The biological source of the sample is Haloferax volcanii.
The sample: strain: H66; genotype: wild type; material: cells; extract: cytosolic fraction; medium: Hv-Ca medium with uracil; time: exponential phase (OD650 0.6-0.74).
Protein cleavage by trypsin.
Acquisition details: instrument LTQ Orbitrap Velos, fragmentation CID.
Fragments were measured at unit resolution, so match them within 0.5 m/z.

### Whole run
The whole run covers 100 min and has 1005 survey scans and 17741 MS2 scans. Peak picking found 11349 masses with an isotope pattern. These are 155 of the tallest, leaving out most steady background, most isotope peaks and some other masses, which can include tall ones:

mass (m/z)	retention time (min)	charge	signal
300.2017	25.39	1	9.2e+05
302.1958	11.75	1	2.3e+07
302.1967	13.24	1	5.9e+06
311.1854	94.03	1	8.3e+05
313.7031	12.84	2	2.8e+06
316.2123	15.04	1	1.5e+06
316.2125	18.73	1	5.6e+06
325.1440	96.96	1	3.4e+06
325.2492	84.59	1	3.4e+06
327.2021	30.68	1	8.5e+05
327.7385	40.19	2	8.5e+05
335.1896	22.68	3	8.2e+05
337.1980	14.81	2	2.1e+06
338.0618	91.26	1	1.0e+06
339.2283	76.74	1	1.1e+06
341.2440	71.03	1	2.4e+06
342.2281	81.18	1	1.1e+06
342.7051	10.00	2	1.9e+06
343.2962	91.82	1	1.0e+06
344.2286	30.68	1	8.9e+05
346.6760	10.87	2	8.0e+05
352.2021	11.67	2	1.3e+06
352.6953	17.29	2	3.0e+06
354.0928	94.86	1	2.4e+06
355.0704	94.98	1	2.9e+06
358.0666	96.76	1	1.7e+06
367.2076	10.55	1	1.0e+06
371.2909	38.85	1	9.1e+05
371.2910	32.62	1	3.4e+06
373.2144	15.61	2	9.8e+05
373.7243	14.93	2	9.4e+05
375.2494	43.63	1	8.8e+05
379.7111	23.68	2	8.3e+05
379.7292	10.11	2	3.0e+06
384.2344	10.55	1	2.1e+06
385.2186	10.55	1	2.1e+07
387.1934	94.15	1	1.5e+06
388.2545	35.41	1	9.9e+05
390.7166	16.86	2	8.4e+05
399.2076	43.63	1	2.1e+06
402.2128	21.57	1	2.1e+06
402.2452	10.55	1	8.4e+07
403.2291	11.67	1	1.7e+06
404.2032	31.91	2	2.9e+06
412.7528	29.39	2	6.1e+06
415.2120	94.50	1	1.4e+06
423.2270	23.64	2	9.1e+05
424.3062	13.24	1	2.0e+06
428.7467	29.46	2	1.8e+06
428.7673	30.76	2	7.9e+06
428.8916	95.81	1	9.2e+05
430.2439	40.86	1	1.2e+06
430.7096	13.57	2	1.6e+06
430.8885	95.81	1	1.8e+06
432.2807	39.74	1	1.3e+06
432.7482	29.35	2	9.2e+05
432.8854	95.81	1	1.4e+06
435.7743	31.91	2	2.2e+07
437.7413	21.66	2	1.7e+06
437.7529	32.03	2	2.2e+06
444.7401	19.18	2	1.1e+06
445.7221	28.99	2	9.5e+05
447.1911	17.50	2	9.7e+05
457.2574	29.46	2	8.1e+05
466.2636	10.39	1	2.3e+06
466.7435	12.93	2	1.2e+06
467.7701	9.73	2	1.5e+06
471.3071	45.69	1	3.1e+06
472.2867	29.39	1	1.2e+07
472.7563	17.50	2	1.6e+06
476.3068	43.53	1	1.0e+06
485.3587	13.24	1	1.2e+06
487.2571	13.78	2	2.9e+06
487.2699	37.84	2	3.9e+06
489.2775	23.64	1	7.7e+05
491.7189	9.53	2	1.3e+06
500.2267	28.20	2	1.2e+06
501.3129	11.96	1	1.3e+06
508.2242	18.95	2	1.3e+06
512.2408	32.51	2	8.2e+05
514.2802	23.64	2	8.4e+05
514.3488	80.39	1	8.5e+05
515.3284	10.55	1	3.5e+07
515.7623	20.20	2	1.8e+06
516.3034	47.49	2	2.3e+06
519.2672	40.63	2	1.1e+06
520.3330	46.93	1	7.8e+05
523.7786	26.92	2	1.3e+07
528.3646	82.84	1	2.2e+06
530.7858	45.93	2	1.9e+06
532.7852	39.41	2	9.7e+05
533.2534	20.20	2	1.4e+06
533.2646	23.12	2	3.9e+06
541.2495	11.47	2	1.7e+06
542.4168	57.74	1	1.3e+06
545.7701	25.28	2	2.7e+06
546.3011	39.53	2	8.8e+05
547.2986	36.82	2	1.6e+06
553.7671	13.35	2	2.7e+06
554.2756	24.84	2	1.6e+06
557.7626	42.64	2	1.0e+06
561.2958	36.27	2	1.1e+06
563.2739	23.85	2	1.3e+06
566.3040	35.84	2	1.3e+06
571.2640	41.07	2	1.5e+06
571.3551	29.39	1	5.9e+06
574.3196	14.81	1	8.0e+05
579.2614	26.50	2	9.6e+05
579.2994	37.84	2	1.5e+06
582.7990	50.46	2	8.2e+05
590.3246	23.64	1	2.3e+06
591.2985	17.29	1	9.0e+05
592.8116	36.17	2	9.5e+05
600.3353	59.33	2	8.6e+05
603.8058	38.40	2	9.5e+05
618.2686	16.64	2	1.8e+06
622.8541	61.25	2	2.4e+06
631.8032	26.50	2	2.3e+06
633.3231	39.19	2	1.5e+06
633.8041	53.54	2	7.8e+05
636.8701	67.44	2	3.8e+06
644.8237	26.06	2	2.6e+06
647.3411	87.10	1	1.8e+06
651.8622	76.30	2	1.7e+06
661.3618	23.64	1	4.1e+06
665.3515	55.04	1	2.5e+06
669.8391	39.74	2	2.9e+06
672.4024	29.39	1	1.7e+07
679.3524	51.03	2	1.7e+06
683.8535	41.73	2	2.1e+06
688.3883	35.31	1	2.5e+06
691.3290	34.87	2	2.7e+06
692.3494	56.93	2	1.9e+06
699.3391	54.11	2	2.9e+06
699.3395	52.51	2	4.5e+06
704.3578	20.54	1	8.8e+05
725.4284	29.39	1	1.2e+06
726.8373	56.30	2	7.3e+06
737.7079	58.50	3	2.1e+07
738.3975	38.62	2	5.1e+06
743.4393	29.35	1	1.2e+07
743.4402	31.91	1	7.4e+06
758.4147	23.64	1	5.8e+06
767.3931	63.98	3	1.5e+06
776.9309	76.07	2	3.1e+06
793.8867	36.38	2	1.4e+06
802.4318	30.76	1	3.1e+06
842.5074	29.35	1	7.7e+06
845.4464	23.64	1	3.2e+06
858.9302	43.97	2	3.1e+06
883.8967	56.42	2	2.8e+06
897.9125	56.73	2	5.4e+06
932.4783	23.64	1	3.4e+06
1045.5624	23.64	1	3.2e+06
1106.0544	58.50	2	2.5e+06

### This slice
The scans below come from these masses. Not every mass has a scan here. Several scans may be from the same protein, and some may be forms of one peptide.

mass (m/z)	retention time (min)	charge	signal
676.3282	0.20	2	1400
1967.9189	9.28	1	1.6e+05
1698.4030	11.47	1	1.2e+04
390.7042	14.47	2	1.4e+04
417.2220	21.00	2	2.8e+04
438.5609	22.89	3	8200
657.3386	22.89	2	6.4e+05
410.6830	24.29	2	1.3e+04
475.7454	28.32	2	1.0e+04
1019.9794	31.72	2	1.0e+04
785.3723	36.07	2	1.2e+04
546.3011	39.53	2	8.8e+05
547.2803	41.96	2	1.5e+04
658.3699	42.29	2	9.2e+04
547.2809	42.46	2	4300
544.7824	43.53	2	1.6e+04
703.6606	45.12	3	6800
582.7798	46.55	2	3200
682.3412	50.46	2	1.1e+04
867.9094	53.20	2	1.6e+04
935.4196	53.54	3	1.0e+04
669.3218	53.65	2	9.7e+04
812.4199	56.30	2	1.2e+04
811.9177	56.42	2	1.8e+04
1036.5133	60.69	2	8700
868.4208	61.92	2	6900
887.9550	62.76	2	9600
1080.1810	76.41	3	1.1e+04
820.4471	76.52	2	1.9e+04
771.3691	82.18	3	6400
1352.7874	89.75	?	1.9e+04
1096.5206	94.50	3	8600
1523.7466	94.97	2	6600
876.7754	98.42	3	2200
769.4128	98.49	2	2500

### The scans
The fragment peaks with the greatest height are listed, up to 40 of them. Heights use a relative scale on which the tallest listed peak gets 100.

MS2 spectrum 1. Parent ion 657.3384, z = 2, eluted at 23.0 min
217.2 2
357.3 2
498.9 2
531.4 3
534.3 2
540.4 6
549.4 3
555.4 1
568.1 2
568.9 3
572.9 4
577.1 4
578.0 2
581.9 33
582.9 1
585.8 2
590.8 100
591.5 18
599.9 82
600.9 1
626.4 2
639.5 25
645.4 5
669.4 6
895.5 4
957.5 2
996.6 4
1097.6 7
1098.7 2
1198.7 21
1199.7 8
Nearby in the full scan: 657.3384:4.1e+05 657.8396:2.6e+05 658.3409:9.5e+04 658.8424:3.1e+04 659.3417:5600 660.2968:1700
Ions assigned: 217.2 is y(2) +TP, 645.4 is y(6), 957.5 is y(9) +PTN, 357.3 is b(3) +SIR, 555.4 is b(5) +PT, 669.4 is b(6) +N, 895.5 is b(8) +PE, 996.6 is b(9) +T, 498.9 is b(9)²⁺, 1097.6 is b(10) +T, 549.4 is b(10)²⁺, 1198.7 is b(11) +T, 599.9 is b(11)²⁺, 590.8 is b(11)-H2O²⁺, 1098.7 is b(10) 13C, 1199.7 is b(11) 13C
Peptide call: SIRPTNPETTTP
Reliability: 99%

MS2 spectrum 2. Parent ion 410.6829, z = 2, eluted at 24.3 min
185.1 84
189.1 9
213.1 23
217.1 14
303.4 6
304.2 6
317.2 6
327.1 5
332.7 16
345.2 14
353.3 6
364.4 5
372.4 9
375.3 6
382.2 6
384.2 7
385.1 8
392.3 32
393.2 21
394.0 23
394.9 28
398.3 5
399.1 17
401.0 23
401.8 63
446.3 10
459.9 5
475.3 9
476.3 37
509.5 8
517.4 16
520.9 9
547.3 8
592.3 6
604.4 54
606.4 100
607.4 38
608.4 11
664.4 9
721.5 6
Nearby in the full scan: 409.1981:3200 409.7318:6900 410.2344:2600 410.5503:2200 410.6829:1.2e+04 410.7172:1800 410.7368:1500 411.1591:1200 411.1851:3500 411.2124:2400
Ions assigned: 476.3 is y(3) +WDR, 547.3 is y(4) +A, 604.4 is y(5) +G, 353.3 is y(6)²⁺ +T, 217.1 is b(2) +DT, 345.2 is b(4) +GA, 327.1 is b(4)-H2O, 189.1 is a(2), 317.2 is a(4), 401.8 is precursor-H2O²⁺
Peptide call: DTGAWDR
Reliability: 98%

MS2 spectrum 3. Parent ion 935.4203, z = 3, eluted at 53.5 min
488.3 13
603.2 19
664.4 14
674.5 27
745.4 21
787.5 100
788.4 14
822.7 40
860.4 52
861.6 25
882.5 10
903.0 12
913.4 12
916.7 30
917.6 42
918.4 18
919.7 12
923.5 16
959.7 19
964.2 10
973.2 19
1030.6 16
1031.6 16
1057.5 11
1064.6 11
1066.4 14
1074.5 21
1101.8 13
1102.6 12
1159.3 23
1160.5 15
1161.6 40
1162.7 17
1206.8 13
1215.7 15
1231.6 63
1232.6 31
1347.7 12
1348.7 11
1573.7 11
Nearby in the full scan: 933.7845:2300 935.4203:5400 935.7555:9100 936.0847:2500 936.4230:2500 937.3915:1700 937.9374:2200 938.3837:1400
Ions assigned: 488.3 is y(4), 603.2 is y(5) +D, 745.4 is y(7) +AA, 860.4 is y(8) +D, 1074.5 is y(10) +DV, 1161.6 is y(11) +S, 1347.7 is y(12) +W, 1573.7 is y(14) +PE, 787.5 is y(14)²⁺, 916.7 is y(26)³⁺, 1031.6 is b(11), 1231.6 is b(13) +EA, 923.5 is b(18)²⁺, 973.2 is b(19)²⁺ +V, 1030.6 is b(20)²⁺ +D, 1066.4 is b(21)²⁺ +A, 1101.8 is b(22)²⁺ +A, 1159.3 is b(23)²⁺ +D, 1215.7 is b(24)²⁺ +I, 964.2 is b(19)-H2O²⁺, 674.5 is y(6) or y(12)²⁺, 822.7 is b(16)²⁺ or y(15)²⁺, 861.6 is y(8) 13C, 1162.7 is y(11) 13C, 1232.6 is b(13) 13C, 1348.7 is y(12) 13C
Peptide call: GSSSSDKPVADEAPEWSDVDAADIEAR
Reliability: 99%

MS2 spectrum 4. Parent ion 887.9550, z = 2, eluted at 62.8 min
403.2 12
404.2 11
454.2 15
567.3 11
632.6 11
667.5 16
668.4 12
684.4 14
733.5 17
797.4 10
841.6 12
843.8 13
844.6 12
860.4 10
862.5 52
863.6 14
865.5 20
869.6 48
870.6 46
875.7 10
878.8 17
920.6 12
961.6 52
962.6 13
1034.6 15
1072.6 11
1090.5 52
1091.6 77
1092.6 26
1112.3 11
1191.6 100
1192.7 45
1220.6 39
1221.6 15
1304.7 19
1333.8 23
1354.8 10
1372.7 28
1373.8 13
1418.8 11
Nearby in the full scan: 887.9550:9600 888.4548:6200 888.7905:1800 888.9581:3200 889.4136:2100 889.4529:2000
Ions assigned: 404.2 is y(4), 733.5 is y(7) +TEV, 862.5 is y(8) +E, 961.6 is y(9) +V, 1090.5 is y(10) +E, 1191.6 is y(11) +T, 1304.7 is y(12) +L, 1418.8 is y(13) +N, 1072.6 is y(10)-H2O, 454.2 is b(5)-NH3, 567.3 is b(6)-NH3, 667.5 is b(7)-H2O, 797.4 is b(8)-NH3, 878.8 is precursor-H2O²⁺, 863.6 is y(8) 13C, 962.6 is y(9) 13C, 1192.7 is y(11) 13C
Peptide call: LGDANLTEVETEVGLSK
Reliability: 99%

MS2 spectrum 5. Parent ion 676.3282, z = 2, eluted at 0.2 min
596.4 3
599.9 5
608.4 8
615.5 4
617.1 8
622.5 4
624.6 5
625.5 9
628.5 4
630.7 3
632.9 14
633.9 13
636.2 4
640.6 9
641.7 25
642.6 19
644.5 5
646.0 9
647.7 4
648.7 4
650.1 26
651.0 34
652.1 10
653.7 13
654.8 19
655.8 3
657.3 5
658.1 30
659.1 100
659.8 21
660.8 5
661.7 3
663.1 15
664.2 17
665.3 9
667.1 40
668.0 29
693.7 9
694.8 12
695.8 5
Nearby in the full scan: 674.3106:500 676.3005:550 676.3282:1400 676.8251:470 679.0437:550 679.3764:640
Ions assigned: none made
Peptide call: no peptide assigned

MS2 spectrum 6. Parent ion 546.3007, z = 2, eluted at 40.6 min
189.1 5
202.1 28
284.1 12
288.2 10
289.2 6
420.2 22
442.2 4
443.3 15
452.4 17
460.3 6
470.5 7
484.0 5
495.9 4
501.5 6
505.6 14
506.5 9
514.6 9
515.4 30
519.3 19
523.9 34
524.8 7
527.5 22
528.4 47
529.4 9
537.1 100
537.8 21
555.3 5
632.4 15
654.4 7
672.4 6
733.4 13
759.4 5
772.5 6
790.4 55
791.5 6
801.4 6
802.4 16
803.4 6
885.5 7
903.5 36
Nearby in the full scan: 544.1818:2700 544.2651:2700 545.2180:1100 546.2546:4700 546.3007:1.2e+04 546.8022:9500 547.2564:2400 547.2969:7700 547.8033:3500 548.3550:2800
Ions assigned: 420.2 is y(4), 519.3 is y(5) +V, 632.4 is y(6) +L, 733.4 is y(7) +T, 790.4 is y(8) +G, 903.5 is y(9) +L, 452.4 is y(9)²⁺, 495.9 is y(10)²⁺ +S, 189.1 is b(2) +TS, 460.3 is b(5) +LGT, 672.4 is b(7) +LV, 759.4 is b(8) +S, 772.5 is y(8)-H2O, 885.5 is y(9)-H2O, 284.1 is b(3)-H2O, 442.2 is b(5)-H2O, 555.3 is b(6)-H2O, 654.4 is b(7)-H2O, 537.1 is precursor-H2O²⁺, 791.5 is y(8) 13C
Peptide call: TSLGTLVSEGK
Reliability: 99%

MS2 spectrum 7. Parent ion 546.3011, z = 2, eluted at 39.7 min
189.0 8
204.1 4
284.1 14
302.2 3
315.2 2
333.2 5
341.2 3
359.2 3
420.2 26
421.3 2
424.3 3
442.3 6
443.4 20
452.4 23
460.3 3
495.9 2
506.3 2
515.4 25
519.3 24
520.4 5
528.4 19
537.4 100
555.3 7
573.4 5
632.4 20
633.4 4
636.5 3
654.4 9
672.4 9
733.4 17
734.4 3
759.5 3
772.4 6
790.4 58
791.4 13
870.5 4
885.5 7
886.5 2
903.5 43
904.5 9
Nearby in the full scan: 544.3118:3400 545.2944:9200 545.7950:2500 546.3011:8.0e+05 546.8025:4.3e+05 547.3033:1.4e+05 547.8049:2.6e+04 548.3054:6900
The same precursor as scan 6. Recurring here: that scan's y(4), y(5), y(6), y(7), y(8), y(9), y(9)²⁺ and y(10)²⁺.
Ions assigned: 204.1 is y(2) +GK, 333.2 is y(3) +E, 420.2 is y(4) +S, 519.3 is y(5) +V, 632.4 is y(6) +L, 733.4 is y(7) +T, 790.4 is y(8) +G, 903.5 is y(9) +L, 452.4 is y(9)²⁺, 495.9 is y(10)²⁺ +S, 189.0 is b(2) +TS, 302.2 is b(3) +L, 359.2 is b(4) +G, 460.3 is b(5) +T, 573.4 is b(6) +L, 672.4 is b(7) +V, 759.5 is b(8) +S, 315.2 is y(3)-H2O, 772.4 is y(8)-H2O, 885.5 is y(9)-H2O, 443.4 is y(9)-H2O²⁺, 284.1 is b(3)-H2O, 341.2 is b(4)-H2O, 442.3 is b(5)-H2O, 555.3 is b(6)-H2O, 654.4 is b(7)-H2O, 870.5 is b(9)-H2O, 537.4 is precursor-H2O²⁺, 421.3 is y(4) 13C, 520.4 is y(5) 13C, 633.4 is y(6) 13C, 734.4 is y(7) 13C, 791.4 is y(8) 13C, 904.5 is y(9) 13C
Peptide call: TSLGTLVSEGK
Reliability: 99%

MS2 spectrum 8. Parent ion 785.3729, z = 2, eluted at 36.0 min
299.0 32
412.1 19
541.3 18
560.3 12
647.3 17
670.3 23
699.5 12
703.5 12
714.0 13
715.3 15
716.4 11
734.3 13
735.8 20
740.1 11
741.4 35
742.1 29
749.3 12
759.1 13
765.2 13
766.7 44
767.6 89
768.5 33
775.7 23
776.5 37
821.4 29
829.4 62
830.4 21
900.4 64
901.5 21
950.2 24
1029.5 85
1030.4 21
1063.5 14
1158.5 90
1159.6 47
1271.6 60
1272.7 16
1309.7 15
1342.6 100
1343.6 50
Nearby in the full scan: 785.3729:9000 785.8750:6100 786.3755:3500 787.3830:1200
Ions assigned: 560.3 is y(6), 647.3 is y(7) +S, 734.3 is y(8) +S, 821.4 is y(9) +S, 950.2 is y(10) +E, 699.5 is y(14)²⁺, 749.3 is b(7), 776.5 is precursor-H2O²⁺
Peptide call: ATVSNFESSSGGADLK
Reliability: 90%

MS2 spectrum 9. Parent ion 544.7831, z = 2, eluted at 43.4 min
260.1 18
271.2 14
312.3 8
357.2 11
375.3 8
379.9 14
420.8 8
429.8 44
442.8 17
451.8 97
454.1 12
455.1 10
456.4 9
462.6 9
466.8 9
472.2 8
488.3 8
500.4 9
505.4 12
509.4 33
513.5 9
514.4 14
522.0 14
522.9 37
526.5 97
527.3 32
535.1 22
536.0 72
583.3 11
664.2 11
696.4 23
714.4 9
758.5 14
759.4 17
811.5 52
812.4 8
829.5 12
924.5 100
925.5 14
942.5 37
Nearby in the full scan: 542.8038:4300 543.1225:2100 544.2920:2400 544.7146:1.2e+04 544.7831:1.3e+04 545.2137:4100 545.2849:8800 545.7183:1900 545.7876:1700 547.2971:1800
Ions assigned: 260.1 is y(2) +LQ, 375.3 is y(3) +D, 488.3 is y(4) +L, 759.4 is y(6) +DR, 714.4 is b(6), 829.5 is b(7) +D, 942.5 is b(8) +L, 357.2 is y(3)-H2O, 312.3 is b(3)-H2O, 583.3 is b(5)-H2O, 696.4 is b(6)-H2O, 811.5 is b(7)-H2O, 924.5 is b(8)-H2O, 536.0 is precursor-H2O²⁺
Peptide call: ESIDRLDLQ
Reliability: 99%

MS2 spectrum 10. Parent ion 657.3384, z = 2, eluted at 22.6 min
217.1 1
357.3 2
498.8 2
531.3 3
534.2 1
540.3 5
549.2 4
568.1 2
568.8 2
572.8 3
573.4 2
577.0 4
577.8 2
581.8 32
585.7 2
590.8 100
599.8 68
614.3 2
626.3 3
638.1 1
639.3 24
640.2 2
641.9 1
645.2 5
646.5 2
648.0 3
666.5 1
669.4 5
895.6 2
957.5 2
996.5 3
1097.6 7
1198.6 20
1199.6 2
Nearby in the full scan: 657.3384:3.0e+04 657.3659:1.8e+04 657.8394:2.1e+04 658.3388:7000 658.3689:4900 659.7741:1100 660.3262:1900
Same precursor as scan 1 and at about the same time. Shared peaks include that scan's b(9), b(9)²⁺, b(10), b(11), b(11)²⁺, y(2), y(6) and y(9).
Ions assigned: 217.1 is y(2) +TP, 645.2 is y(6), 957.5 is y(9) +PTN, 614.3 is y(11)²⁺ +IR, 357.3 is b(3) +SIR, 669.4 is b(6) +PTN, 895.6 is b(8) +PE, 996.5 is b(9) +T, 498.8 is b(9)²⁺, 1097.6 is b(10) +T, 1198.6 is b(11) +T, 599.8 is b(11)²⁺, 531.3 is y(5)-NH3, 590.8 is b(11)-H2O²⁺, 1199.6 is b(11) 13C
Peptide call: SIRPTNPETTTP
Reliability: 99%

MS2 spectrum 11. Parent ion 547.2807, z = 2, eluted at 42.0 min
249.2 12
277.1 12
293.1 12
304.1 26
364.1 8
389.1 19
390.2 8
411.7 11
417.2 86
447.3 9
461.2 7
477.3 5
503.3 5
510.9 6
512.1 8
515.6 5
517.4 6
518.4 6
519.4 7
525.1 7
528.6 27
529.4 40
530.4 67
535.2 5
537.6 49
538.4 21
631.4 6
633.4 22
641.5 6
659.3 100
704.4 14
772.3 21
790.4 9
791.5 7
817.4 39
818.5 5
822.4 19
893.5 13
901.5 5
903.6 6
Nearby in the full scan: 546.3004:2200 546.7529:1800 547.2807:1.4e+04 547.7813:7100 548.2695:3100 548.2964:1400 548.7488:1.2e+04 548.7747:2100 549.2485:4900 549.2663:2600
Ions assigned: 304.1 is y(2) +ER, 417.2 is y(3) +I, 530.4 is y(4) +I, 659.3 is y(5) +E, 822.4 is y(6) +Y, 411.7 is y(6)²⁺, 893.5 is y(7) +A, 447.3 is y(7)²⁺, 790.4 is b(7), 641.5 is y(5)-H2O, 772.3 is b(7)-H2O, 901.5 is b(8)-H2O
Peptide call: EAAYEIIER
Reliability: 99%

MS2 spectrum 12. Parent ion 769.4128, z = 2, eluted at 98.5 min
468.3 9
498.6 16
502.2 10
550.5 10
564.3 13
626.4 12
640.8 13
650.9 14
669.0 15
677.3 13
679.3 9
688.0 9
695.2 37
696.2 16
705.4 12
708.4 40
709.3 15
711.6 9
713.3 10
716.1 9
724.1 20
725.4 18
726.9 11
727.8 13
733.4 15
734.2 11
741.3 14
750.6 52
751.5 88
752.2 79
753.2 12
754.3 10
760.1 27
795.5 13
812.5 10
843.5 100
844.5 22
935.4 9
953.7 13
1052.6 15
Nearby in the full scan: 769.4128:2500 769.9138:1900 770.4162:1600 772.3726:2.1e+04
Ions assigned: 708.4 is y(6), 795.5 is y(7) +S, 953.7 is y(9) +SA, 1052.6 is y(10) +V, 468.3 is b(5)-H2O, 725.4 is b(8)-H2O, 812.5 is b(9)-H2O, 709.3 is y(6) 13C
Peptide call: SSVVLVSASGDTFIR
Reliability: 85%
Runners-up: other, probability 15%

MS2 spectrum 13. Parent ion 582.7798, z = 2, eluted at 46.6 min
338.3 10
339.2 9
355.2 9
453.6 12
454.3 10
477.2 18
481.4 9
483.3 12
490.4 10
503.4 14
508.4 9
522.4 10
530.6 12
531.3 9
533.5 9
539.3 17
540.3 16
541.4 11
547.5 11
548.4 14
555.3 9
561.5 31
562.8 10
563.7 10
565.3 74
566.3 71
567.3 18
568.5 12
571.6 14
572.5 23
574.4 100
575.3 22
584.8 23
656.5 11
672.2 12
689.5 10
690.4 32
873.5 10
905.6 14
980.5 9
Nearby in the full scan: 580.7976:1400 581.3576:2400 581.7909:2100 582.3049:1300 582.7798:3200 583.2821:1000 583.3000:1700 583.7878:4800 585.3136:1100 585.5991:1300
Ions assigned: 672.2 is y(5)
Peptide call: [+42.0106]-M[+15.9949]SESPLRMR
Reliability: 40%
Runners-up: [+42.0106]-MSESPLRM[+15.9949]R, probability 35%; other, probability 25%

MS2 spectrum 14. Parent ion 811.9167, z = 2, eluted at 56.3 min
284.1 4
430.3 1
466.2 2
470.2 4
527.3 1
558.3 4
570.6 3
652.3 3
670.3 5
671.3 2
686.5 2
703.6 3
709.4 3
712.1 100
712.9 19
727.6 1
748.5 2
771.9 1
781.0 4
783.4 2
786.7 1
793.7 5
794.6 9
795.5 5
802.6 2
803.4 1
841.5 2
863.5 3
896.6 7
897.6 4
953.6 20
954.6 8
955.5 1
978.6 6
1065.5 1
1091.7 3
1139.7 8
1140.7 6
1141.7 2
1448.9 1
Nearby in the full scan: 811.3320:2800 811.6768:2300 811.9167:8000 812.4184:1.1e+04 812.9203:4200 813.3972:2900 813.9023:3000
Ions assigned: 430.3 is y(4), 558.3 is y(5) +Q, 686.5 is y(6) +Q, 896.6 is y(8) +PL, 953.6 is y(9) +G, 1139.7 is y(10) +W, 570.6 is y(10)²⁺, 712.1 is y(13)²⁺ +PGE, 670.3 is b(6), 1065.5 is b(10), 466.2 is b(5)-H2O, 652.3 is b(6)-H2O, 709.4 is b(7)-H2O, 671.3 is b(6) 13C, 897.6 is y(8) 13C, 954.6 is y(9) 13C, 1140.7 is y(10) 13C
Peptide call: EAPGEWGPLQQAALR
Reliability: 99%

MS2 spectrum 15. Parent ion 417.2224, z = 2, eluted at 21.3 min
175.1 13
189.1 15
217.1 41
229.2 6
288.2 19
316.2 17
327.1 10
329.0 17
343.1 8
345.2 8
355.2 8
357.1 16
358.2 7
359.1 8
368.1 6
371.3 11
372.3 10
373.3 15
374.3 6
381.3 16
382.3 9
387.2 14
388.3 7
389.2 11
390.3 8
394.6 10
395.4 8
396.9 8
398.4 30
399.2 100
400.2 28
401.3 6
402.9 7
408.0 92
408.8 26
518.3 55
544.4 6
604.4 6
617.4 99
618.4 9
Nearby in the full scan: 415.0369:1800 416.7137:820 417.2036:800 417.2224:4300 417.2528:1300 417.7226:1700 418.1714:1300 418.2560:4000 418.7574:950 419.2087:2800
Ions assigned: 175.1 is y(1) +R, 518.3 is y(4) +TEL, 617.4 is y(5) +V, 217.1 is b(2) +SE, 316.2 is b(3) +V, 189.1 is a(2), 389.2 is a(4), 288.2 is y(2) or a(3), 399.2 is b(4)-H2O or y(3)-H2O, 408.0 is precursor-H2O²⁺, 618.4 is y(5) 13C
Peptide call: SEVTELR
Reliability: 80%
Runners-up: other, probability 20%

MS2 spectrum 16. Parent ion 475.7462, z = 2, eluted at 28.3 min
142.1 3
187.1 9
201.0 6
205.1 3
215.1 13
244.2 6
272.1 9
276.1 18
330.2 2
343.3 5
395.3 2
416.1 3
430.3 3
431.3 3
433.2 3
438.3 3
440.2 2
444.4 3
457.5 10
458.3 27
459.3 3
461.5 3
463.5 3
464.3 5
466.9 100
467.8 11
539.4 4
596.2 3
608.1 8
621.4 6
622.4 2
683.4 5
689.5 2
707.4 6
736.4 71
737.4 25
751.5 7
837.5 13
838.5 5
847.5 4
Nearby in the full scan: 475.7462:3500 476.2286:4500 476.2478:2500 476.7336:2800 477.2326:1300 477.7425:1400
Ions assigned: 244.2 is y(2) +PK, 343.3 is y(3) +V, 458.3 is y(4) +D, 621.4 is y(5) +Y, 736.4 is y(6) +D, 837.5 is y(7) +T, 215.1 is b(2) +LT, 330.2 is b(3) +D, 707.4 is b(6) +YDV, 440.2 is y(4)-H2O, 689.5 is b(6)-H2O, 187.1 is a(2), 466.9 is precursor-H2O²⁺, 459.3 is y(4) 13C, 622.4 is y(5) 13C, 737.4 is y(6) 13C, 838.5 is y(7) 13C
Peptide call: LTDYDVPK
Reliability: 99%

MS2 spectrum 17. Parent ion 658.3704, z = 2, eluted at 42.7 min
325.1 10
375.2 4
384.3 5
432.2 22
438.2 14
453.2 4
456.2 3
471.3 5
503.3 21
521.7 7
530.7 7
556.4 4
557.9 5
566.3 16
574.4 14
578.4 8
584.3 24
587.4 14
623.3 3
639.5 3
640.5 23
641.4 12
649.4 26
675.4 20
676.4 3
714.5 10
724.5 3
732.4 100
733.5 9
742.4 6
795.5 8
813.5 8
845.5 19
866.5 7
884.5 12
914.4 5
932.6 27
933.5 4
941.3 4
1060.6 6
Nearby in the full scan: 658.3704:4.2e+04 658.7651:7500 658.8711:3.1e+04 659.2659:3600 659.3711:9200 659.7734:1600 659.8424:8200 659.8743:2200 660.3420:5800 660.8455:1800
Ions assigned: 375.2 is y(3) +SLR, 432.2 is y(4) +G, 503.3 is y(5) +A, 574.4 is y(6) +A, 675.4 is y(7) +T, 732.4 is y(8) +G, 845.5 is y(9) +I, 932.6 is y(10) +S, 1060.6 is y(11) +Q, 530.7 is y(11)²⁺, 587.4 is y(12)²⁺ +L, 384.3 is b(4), 471.3 is b(5) +S, 584.3 is b(6) +I, 742.4 is b(8) +GT, 813.5 is b(9) +A, 884.5 is b(10) +A, 914.4 is y(10)-H2O, 578.4 is y(12)-H2O²⁺, 453.2 is b(5)-H2O, 566.3 is b(6)-H2O, 623.3 is b(7)-H2O, 724.5 is b(8)-H2O, 795.5 is b(9)-H2O, 866.5 is b(10)-H2O, 714.5 is a(8) or y(8)-H2O, 649.4 is precursor-H2O²⁺, 676.4 is y(7) 13C, 733.5 is y(8) 13C, 933.5 is y(10) 13C
Peptide call: AALQSIGTAAGSLR
Reliability: 99%

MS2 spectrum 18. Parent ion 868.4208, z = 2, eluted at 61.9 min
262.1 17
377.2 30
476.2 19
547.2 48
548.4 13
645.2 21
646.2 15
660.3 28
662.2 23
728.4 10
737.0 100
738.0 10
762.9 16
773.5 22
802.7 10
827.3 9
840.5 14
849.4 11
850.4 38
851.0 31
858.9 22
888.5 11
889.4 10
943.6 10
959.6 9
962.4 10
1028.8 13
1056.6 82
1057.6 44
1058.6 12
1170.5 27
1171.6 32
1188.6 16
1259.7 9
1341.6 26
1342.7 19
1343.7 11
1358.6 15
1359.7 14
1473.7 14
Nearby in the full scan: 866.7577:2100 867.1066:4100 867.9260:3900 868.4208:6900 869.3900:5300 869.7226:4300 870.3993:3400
Ions assigned: 262.1 is y(2) +SR, 377.2 is y(3) +D, 476.2 is y(4) +V, 547.2 is y(5) +A, 660.3 is y(6) +L, 773.5 is y(7) +L, 888.5 is y(8) +D, 959.6 is y(9) +A, 1056.6 is y(10) +P, 1341.6 is y(13) +GNN, 737.0 is y(14)²⁺ +M, 962.4 is b(9), 1188.6 is b(11) +LL, 1259.7 is b(12) +A, 1358.6 is b(13) +V, 1473.7 is b(14) +D, 662.2 is b(6)-NH3, 1171.6 is b(11)-NH3, 1170.5 is y(11) or b(11)-H2O, 858.9 is precursor-H2O²⁺, 548.4 is y(5) 13C, 1057.6 is y(10) 13C, 1342.7 is y(13) 13C, 1359.7 is b(13) 13C
Peptide call: YVMGNNPADLLAVDSR isolated at M+1
Reliability: 80%
Runners-up: YVMGN[+0.9840]NPADLLAVDSR, probability 5%; other, probability 15%

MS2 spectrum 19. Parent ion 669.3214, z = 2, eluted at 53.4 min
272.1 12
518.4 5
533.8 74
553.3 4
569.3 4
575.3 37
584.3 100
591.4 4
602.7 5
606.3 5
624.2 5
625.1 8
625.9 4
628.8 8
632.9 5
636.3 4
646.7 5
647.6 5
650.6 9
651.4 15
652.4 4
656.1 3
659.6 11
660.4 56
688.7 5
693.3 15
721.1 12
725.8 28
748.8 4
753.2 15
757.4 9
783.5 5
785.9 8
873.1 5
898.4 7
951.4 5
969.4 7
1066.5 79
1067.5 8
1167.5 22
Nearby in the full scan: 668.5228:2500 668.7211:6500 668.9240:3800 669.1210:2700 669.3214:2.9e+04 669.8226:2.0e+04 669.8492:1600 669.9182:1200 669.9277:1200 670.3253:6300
Ions assigned: none made
Peptide call: no confident match

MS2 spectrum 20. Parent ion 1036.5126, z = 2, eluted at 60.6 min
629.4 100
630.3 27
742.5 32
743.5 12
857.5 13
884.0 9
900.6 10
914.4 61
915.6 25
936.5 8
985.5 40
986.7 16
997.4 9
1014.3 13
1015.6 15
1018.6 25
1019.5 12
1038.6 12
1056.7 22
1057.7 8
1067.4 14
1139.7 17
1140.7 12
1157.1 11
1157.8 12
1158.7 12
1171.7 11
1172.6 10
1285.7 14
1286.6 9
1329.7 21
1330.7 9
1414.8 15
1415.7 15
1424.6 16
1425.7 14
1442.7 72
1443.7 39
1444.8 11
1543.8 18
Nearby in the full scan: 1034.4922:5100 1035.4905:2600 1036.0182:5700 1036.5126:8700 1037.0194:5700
Ions assigned: 629.4 is y(5), 742.5 is y(6) +L, 857.5 is y(7) +D, 914.4 is y(8) +G, 985.5 is y(9) +A, 1056.7 is y(10) +A, 1171.7 is y(11) +D, 1285.7 is y(12) +N, 1414.8 is y(13) +E, 1543.8 is y(14) +E, 900.6 is b(8), 1015.6 is b(9) +D, 1329.7 is b(13), 1442.7 is b(14) +L, 1038.6 is y(10)-H2O, 1139.7 is b(11)-H2O, 630.3 is y(5) 13C, 743.5 is y(6) 13C, 915.6 is y(8) 13C, 1057.7 is y(10) 13C, 1140.7 is b(11)-H2O 13C, 1286.6 is y(12) 13C, 1330.7 is b(13) 13C, 1415.7 is y(13) 13C, 1443.7 is b(14) 13C
Peptide call: VTTILEENDAAGDLPEDLR isolated at M+1
Reliability: 99%

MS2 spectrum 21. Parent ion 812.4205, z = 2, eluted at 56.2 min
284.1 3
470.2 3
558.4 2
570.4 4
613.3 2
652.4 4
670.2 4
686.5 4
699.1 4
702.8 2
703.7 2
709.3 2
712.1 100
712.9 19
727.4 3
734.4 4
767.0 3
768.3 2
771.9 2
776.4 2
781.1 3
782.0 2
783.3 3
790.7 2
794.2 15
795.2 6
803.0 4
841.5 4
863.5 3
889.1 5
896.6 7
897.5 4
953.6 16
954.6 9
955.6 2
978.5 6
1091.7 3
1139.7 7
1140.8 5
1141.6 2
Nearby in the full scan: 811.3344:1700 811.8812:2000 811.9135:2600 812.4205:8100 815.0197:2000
Ions assigned: 558.4 is y(5), 686.5 is y(6) +Q, 896.6 is y(8) +PL, 953.6 is y(9) +G, 1139.7 is y(10) +W, 570.4 is y(10)²⁺, 712.1 is y(13)²⁺ +PGE, 727.4 is b(7), 652.4 is b(6)-H2O, 709.3 is b(7)-H2O, 803.0 is precursor-H2O²⁺, 897.5 is y(8) 13C, 954.6 is y(9) 13C, 1140.8 is y(10) 13C
Peptide call: EAPGEWGPLQQAALR isolated at M+1
Reliability: 90%

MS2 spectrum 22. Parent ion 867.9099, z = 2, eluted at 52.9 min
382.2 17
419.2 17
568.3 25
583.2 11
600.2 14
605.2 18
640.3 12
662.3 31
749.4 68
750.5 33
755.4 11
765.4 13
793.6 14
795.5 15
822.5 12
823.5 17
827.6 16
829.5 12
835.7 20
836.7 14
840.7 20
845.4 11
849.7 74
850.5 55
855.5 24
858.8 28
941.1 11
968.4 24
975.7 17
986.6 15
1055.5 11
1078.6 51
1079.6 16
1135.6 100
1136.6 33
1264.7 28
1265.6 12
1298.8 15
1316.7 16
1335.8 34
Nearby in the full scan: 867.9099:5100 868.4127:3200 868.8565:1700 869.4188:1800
Ions assigned: 568.3 is y(4), 795.5 is y(6) +NI, 1078.6 is y(9) +PGE, 1135.6 is y(10) +G, 1264.7 is y(11) +E, 1335.8 is y(12) +A, 600.2 is b(6), 382.2 is b(4)-H2O, 583.2 is b(6)-NH3, 640.3 is b(7)-NH3, 1079.6 is y(9) 13C, 1136.6 is y(10) 13C, 1265.6 is y(11) 13C
Peptide call: EGNVAEGPGENIFM[+15.9949]VR
Reliability: 90%

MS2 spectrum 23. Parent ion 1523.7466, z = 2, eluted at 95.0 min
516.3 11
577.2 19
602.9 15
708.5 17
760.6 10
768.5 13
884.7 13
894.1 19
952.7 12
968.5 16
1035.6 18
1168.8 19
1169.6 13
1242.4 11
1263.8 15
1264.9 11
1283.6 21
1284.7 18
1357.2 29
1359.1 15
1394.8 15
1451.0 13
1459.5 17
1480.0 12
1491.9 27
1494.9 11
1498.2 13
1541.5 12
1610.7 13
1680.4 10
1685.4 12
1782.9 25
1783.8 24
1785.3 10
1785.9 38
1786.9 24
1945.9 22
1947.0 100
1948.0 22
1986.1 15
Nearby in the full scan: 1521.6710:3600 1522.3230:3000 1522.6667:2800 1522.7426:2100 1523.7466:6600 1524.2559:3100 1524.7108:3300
Ions assigned: 708.5 is y(6), 1168.8 is y(10), 1283.6 is y(11) +D, 1785.9 is y(16), 1986.1 is y(18) +SI, 516.3 is b(5), 884.7 is y(16)-H2O²⁺ or b(9)-H2O, 1169.6 is y(10) 13C, 1284.7 is y(11) 13C, 1786.9 is y(16) 13C
Peptide call: LPAFSIDASASSISQSTVDTEETFTVSVR isolated at M+1
Reliability: 60%
Runners-up: other, probability 40%

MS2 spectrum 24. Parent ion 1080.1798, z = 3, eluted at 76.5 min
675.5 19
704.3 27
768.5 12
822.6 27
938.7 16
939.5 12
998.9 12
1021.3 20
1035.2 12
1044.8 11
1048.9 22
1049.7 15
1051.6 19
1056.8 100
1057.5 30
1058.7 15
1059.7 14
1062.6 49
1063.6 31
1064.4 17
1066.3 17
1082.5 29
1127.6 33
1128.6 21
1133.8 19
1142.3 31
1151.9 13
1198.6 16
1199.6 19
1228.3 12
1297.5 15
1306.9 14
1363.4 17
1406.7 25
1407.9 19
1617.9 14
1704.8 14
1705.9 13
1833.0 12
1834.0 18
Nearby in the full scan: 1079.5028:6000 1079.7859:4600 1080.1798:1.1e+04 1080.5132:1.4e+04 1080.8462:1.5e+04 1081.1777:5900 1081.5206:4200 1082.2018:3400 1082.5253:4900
Ions assigned: 675.5 is y(5), 822.6 is y(6) +F, 1406.7 is y(12), 1021.3 is y(17)²⁺, 1056.8 is y(18)²⁺ +A, 1127.6 is b(11), 1198.6 is b(12) +A, 1704.8 is b(16), 1833.0 is b(17) +Q, 1044.8 is b(20)²⁺ +PSA, 1062.6 is y(8)-H2O, 1063.6 is y(8)-H2O 13C, 1128.6 is b(11) 13C, 1407.9 is y(12) 13C, 1705.9 is b(16) 13C
Peptide call: GIEQAESELGIAYDEVQPSAAEEFPQFQR
Reliability: 90%

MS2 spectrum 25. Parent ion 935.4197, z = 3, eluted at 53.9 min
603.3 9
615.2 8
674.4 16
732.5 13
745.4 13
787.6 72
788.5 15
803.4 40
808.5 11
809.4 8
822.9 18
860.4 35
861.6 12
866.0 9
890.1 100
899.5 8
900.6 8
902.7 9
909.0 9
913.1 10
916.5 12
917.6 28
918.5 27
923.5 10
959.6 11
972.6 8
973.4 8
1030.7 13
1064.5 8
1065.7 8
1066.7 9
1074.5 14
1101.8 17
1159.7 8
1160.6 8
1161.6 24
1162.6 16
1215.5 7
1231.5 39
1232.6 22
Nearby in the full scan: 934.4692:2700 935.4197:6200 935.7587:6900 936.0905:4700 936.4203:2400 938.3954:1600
The same precursor as scan 3 and at about the same time. The peaks in common include that scan's b(22)²⁺, b(24)²⁺, y(5), y(7), y(8), y(10), y(11) and y(14)²⁺.
Ions assigned: 603.3 is y(5), 674.4 is y(6) +A, 745.4 is y(7) +A, 860.4 is y(8) +D, 959.6 is y(9) +V, 1074.5 is y(10) +D, 1161.6 is y(11) +S, 787.6 is y(14)²⁺ +PEW, 916.5 is b(10), 1160.6 is b(12) +DE, 1231.5 is b(13) +A, 866.0 is b(17)²⁺, 923.5 is b(18)²⁺ +D, 1030.7 is b(20)²⁺ +VD, 1101.8 is b(22)²⁺ +AA, 1215.5 is b(24)²⁺ +DI, 899.5 is b(10)-NH3, 861.6 is y(8) 13C, 1162.6 is y(11) 13C, 1232.6 is b(13) 13C
Peptide call: GSSSSDKPVADEAPEWSDVDAADIEAR
Reliability: 90%

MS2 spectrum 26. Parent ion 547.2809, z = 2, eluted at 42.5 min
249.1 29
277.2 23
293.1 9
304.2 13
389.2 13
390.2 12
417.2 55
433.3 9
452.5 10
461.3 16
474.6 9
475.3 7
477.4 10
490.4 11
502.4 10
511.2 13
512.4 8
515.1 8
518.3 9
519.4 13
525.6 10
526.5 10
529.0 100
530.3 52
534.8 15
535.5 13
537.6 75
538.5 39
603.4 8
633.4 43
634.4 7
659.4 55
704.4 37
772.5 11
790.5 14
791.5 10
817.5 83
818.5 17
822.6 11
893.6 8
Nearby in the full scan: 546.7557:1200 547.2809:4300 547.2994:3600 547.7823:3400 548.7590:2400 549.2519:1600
Same precursor as scan 11 and at about the same time. The peaks in common include scan 11's b(7), y(2), y(3), y(4), y(5) and y(7).
Ions assigned: 304.2 is y(2) +ER, 417.2 is y(3) +I, 530.3 is y(4) +I, 659.4 is y(5) +E, 893.6 is y(7) +AY, 790.5 is b(7)
Peptide call: EAAYEIIER
Reliability: 99%

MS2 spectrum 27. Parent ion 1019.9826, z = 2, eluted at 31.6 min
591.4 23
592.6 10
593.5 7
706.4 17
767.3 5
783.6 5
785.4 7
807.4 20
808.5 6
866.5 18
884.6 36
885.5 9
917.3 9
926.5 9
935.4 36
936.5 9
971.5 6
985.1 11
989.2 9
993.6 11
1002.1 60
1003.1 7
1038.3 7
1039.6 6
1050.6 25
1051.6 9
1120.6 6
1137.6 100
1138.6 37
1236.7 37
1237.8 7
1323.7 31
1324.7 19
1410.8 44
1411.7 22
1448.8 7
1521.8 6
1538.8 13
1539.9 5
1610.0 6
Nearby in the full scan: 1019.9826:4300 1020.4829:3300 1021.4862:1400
Ions assigned: 591.4 is y(5), 706.4 is y(6) +D, 807.4 is y(7) +T, 935.4 is y(8) +Q, 1050.6 is y(9) +D, 1137.6 is y(10) +S, 1236.7 is y(11) +V, 1323.7 is y(12) +S, 1410.8 is y(13) +S, 1538.8 is y(14) +Q, 1610.0 is y(15) +A, 1448.8 is b(15), 1120.6 is y(10)-NH3, 1521.8 is y(14)-NH3, 785.4 is b(9)-H2O, 971.5 is b(11)-H2O, 884.6 is y(17)²⁺ or b(10)-H2O, 808.5 is y(7) 13C, 936.5 is y(8) 13C, 1051.6 is y(9) 13C, 1138.6 is y(10) 13C, 1237.8 is y(11) 13C, 1324.7 is y(12) 13C, 1411.7 is y(13) 13C, 1539.9 is y(14) 13C
Peptide call: LGTTGAQSSVSDQTDSSLER
Reliability: 99%

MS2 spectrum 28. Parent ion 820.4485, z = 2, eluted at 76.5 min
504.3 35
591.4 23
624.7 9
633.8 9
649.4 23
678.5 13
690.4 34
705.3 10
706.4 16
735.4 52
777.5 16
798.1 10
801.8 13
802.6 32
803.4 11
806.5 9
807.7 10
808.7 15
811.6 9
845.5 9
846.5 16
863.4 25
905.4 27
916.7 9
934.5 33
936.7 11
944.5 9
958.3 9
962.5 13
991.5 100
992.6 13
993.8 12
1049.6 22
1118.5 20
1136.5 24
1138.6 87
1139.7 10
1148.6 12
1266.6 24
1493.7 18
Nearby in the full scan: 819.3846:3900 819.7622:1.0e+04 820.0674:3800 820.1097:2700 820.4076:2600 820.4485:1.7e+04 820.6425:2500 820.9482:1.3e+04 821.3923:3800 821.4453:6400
Ions assigned: 1049.6 is y(10), 690.4 is y(13)²⁺ +MTP, 845.5 is b(8), 706.4 is y(6)-NH3, 777.5 is y(7)-NH3, 624.7 is y(12)²⁺ or y(5)
Peptide call: M[+15.9949]LMTPGPTAVPPRVR isolated at M+1
Reliability: 65%
Runners-up: MLM[+15.9949]TPGPTAVPPRVR isolated at M+1, probability 15%; other, probability 20%

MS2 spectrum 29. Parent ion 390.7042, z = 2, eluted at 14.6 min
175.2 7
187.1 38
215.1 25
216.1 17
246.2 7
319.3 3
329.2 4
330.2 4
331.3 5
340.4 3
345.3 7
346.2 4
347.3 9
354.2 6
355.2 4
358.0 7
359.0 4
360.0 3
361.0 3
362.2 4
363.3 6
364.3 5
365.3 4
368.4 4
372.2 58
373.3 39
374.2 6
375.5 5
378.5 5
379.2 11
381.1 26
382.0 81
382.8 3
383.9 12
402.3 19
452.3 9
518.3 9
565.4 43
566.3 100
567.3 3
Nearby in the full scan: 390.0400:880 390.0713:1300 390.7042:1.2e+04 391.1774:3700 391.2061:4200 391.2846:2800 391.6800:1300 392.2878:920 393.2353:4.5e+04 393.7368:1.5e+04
Ions assigned: 175.2 is y(1) +R, 246.2 is y(2) +A, 345.3 is y(3) +V, 402.3 is y(4) +G, 565.4 is y(5) +Y, 216.1 is b(2) +TN, 379.2 is b(3) +Y, 362.2 is b(3)-NH3, 518.3 is b(5)-NH3, 382.0 is precursor-H2O²⁺
Peptide call: TNYGVAR
Reliability: 99%

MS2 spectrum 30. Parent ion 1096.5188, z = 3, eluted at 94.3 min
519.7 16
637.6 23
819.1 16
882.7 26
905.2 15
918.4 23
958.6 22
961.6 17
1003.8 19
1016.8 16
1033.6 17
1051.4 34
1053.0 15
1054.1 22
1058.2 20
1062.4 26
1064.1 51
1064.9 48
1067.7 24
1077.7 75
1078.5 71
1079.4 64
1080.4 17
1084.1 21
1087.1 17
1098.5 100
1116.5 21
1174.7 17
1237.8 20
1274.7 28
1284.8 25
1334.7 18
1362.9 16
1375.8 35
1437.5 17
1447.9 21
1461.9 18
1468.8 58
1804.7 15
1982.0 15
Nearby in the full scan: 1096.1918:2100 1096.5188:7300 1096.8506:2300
Ions assigned: 961.6 is y(9), 1062.4 is y(10) +T, 882.7 is b(16)²⁺, 918.4 is b(17)²⁺ +A, 1982.0 is b(18) +F, 1284.8 is b(24)²⁺, 1174.7 is y(11)-NH3, 1375.8 is b(26)-H2O²⁺, 1468.8 is b(28)-H2O²⁺ or y(28)²⁺
Peptide call: TFTFTDTPPGTGDYVYAFGGETIETVSVSAR isolated at M+1
Reliability: 60%
Runners-up: other, probability 40%

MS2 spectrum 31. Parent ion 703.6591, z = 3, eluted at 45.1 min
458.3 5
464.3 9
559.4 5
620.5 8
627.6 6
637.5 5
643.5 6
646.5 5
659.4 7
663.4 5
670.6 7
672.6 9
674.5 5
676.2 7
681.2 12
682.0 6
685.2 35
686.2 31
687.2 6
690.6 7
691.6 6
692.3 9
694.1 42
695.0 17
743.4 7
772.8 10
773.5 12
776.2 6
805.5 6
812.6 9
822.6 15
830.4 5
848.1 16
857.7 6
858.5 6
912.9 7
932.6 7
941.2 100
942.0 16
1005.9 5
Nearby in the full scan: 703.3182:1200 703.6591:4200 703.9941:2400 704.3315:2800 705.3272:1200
Ions assigned: 458.3 is y(4), 559.4 is y(5) +T, 681.2 is y(12)²⁺, 812.6 is y(14)²⁺ +M[+15.9949]D, 848.1 is y(15)²⁺ +A, 941.2 is y(17)²⁺ +GE, 672.6 is y(12)-H2O²⁺
Peptide call: VEGEAM[+15.9949]DLNHGAYFTSPVR
Reliability: 90%

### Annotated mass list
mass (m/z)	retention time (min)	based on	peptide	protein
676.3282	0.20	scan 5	no label	-
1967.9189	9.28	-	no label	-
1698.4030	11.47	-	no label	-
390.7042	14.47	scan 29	TNYGVAR	L-lactate dehydrogenase (A0A8T5CVU0)
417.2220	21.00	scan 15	SEVTELR (uncertain)	KRT16 of Homo sapiens (or a close relative), a contaminant, if the peptide is right
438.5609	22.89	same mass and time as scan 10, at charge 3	SIRPTNPETTTP	DUF7847 domain-containing protein (A0A6C0UQQ0)
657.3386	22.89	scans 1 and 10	SIRPTNPETTTP	DUF7847 domain-containing protein (A0A6C0UQQ0)
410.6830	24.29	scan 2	DTGAWDR	Uncharacterized protein (A0A6C0UNM2)
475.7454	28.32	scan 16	LTDYDVPK	trpA
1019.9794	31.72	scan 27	LGTTGAQSSVSDQTDSSLER	trpA
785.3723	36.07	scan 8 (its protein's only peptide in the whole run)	ATVSNFESSSGGADLK	CARDB domain-containing protein (A0A8T5C3J5) (rests on one peptide)
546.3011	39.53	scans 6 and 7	TSLGTLVSEGK	DUF7847 domain-containing protein (A0A6C0UQQ0)
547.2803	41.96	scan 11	EAAYEIIER	L-lactate dehydrogenase (A0A8T5CVU0)
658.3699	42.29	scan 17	AALQSIGTAAGSLR	DUF7847 domain-containing protein (A0A6C0UQQ0)
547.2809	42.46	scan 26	EAAYEIIER	L-lactate dehydrogenase (A0A8T5CVU0)
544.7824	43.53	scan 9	ESIDRLDLQ	L-lactate dehydrogenase (A0A8T5CVU0)
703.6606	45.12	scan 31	VEGEAM[+15.9949]DLNHGAYFTSPVR	L-lactate dehydrogenase (A0A8T5CVU0)
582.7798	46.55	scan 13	[+42.0106]-M[+15.9949]SESPLRMR (only a guess)	Uncharacterized protein (D4GSR7), if the peptide is right
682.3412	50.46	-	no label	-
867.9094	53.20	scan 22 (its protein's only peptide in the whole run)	EGNVAEGPGENIFM[+15.9949]VR	ilvE (rests on one peptide)
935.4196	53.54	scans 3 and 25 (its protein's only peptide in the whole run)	GSSSSDKPVADEAPEWSDVDAADIEAR	rps15 (rests on one peptide)
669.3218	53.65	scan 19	no label	-
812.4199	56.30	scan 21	EAPGEWGPLQQAALR isolated at M+1	Uncharacterized protein (A0A6C0UNM2)
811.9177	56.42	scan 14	EAPGEWGPLQQAALR	Uncharacterized protein (A0A6C0UNM2)
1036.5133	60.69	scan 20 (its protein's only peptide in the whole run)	VTTILEENDAAGDLPEDLR isolated at M+1	rps15 (rests on one peptide)
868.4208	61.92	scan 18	YVMGNNPADLLAVDSR isolated at M+1 (modification uncertain)	DSG1 of Homo sapiens, a contaminant
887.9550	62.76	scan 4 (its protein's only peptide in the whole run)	LGDANLTEVETEVGLSK	IclR family transcriptional regulator (A0A8T5C5C4) (rests on one peptide)
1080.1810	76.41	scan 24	GIEQAESELGIAYDEVQPSAAEEFPQFQR	BMP family protein (A0A8T5CVQ1)
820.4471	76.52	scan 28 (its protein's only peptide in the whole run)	M[+15.9949]LMTPGPTAVPPRVR isolated at M+1 (uncertain)	Alanine--glyoxylate aminotransferase family protein (A0A8T5C449), if the peptide is right (rests on one peptide)
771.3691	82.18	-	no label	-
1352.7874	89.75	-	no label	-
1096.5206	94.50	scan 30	TFTFTDTPPGTGDYVYAFGGETIETVSVSAR isolated at M+1 (uncertain)	PGF-pre-PGF domain-containing protein (A0A8T5CXH3), if the peptide is right
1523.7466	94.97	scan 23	LPAFSIDASASSISQSTVDTEETFTVSVR isolated at M+1 (uncertain)	PGF-pre-PGF domain-containing protein (A0A8T5CXH3), if the peptide is right
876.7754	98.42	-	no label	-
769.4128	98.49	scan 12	SSVVLVSASGDTFIR	PGF-pre-PGF domain-containing protein (A0A8T5CXH3)

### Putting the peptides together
- Scans 1, 6, 7, 10 and 17: 3 peptides of DUF7847 domain-containing protein (G3A49_06510, A0A6C0UQQ0). These scans cover residues 10-23, 87-97 and 285-296 of its 296 residues.
- Scans 2, 14 and 21: 2 peptides of Uncharacterized protein (FQA18_18610, A0A6C0UNM2). These scans cover residues 56-70 and 150-156 of its 197 residues.
- Scans 3, 20 and 25: 2 peptides of Small ribosomal subunit protein uS15 (rps15, A0A558GB96). These scans cover residues 10-36 and 75-93 of its 155 residues.
- Scans 9, 11, 26, 29 and 31: 4 peptides of L-lactate dehydrogenase (JK351_05490, A0A8T5CVU0). These scans cover residues 46-64, 224-232, 236-242 and 312-320 of its 320 residues.
- Scans 16 and 27: 2 peptides of Tryptophan synthase alpha chain (trpA, P18284). These scans cover residues 175-202 of its 277 residues.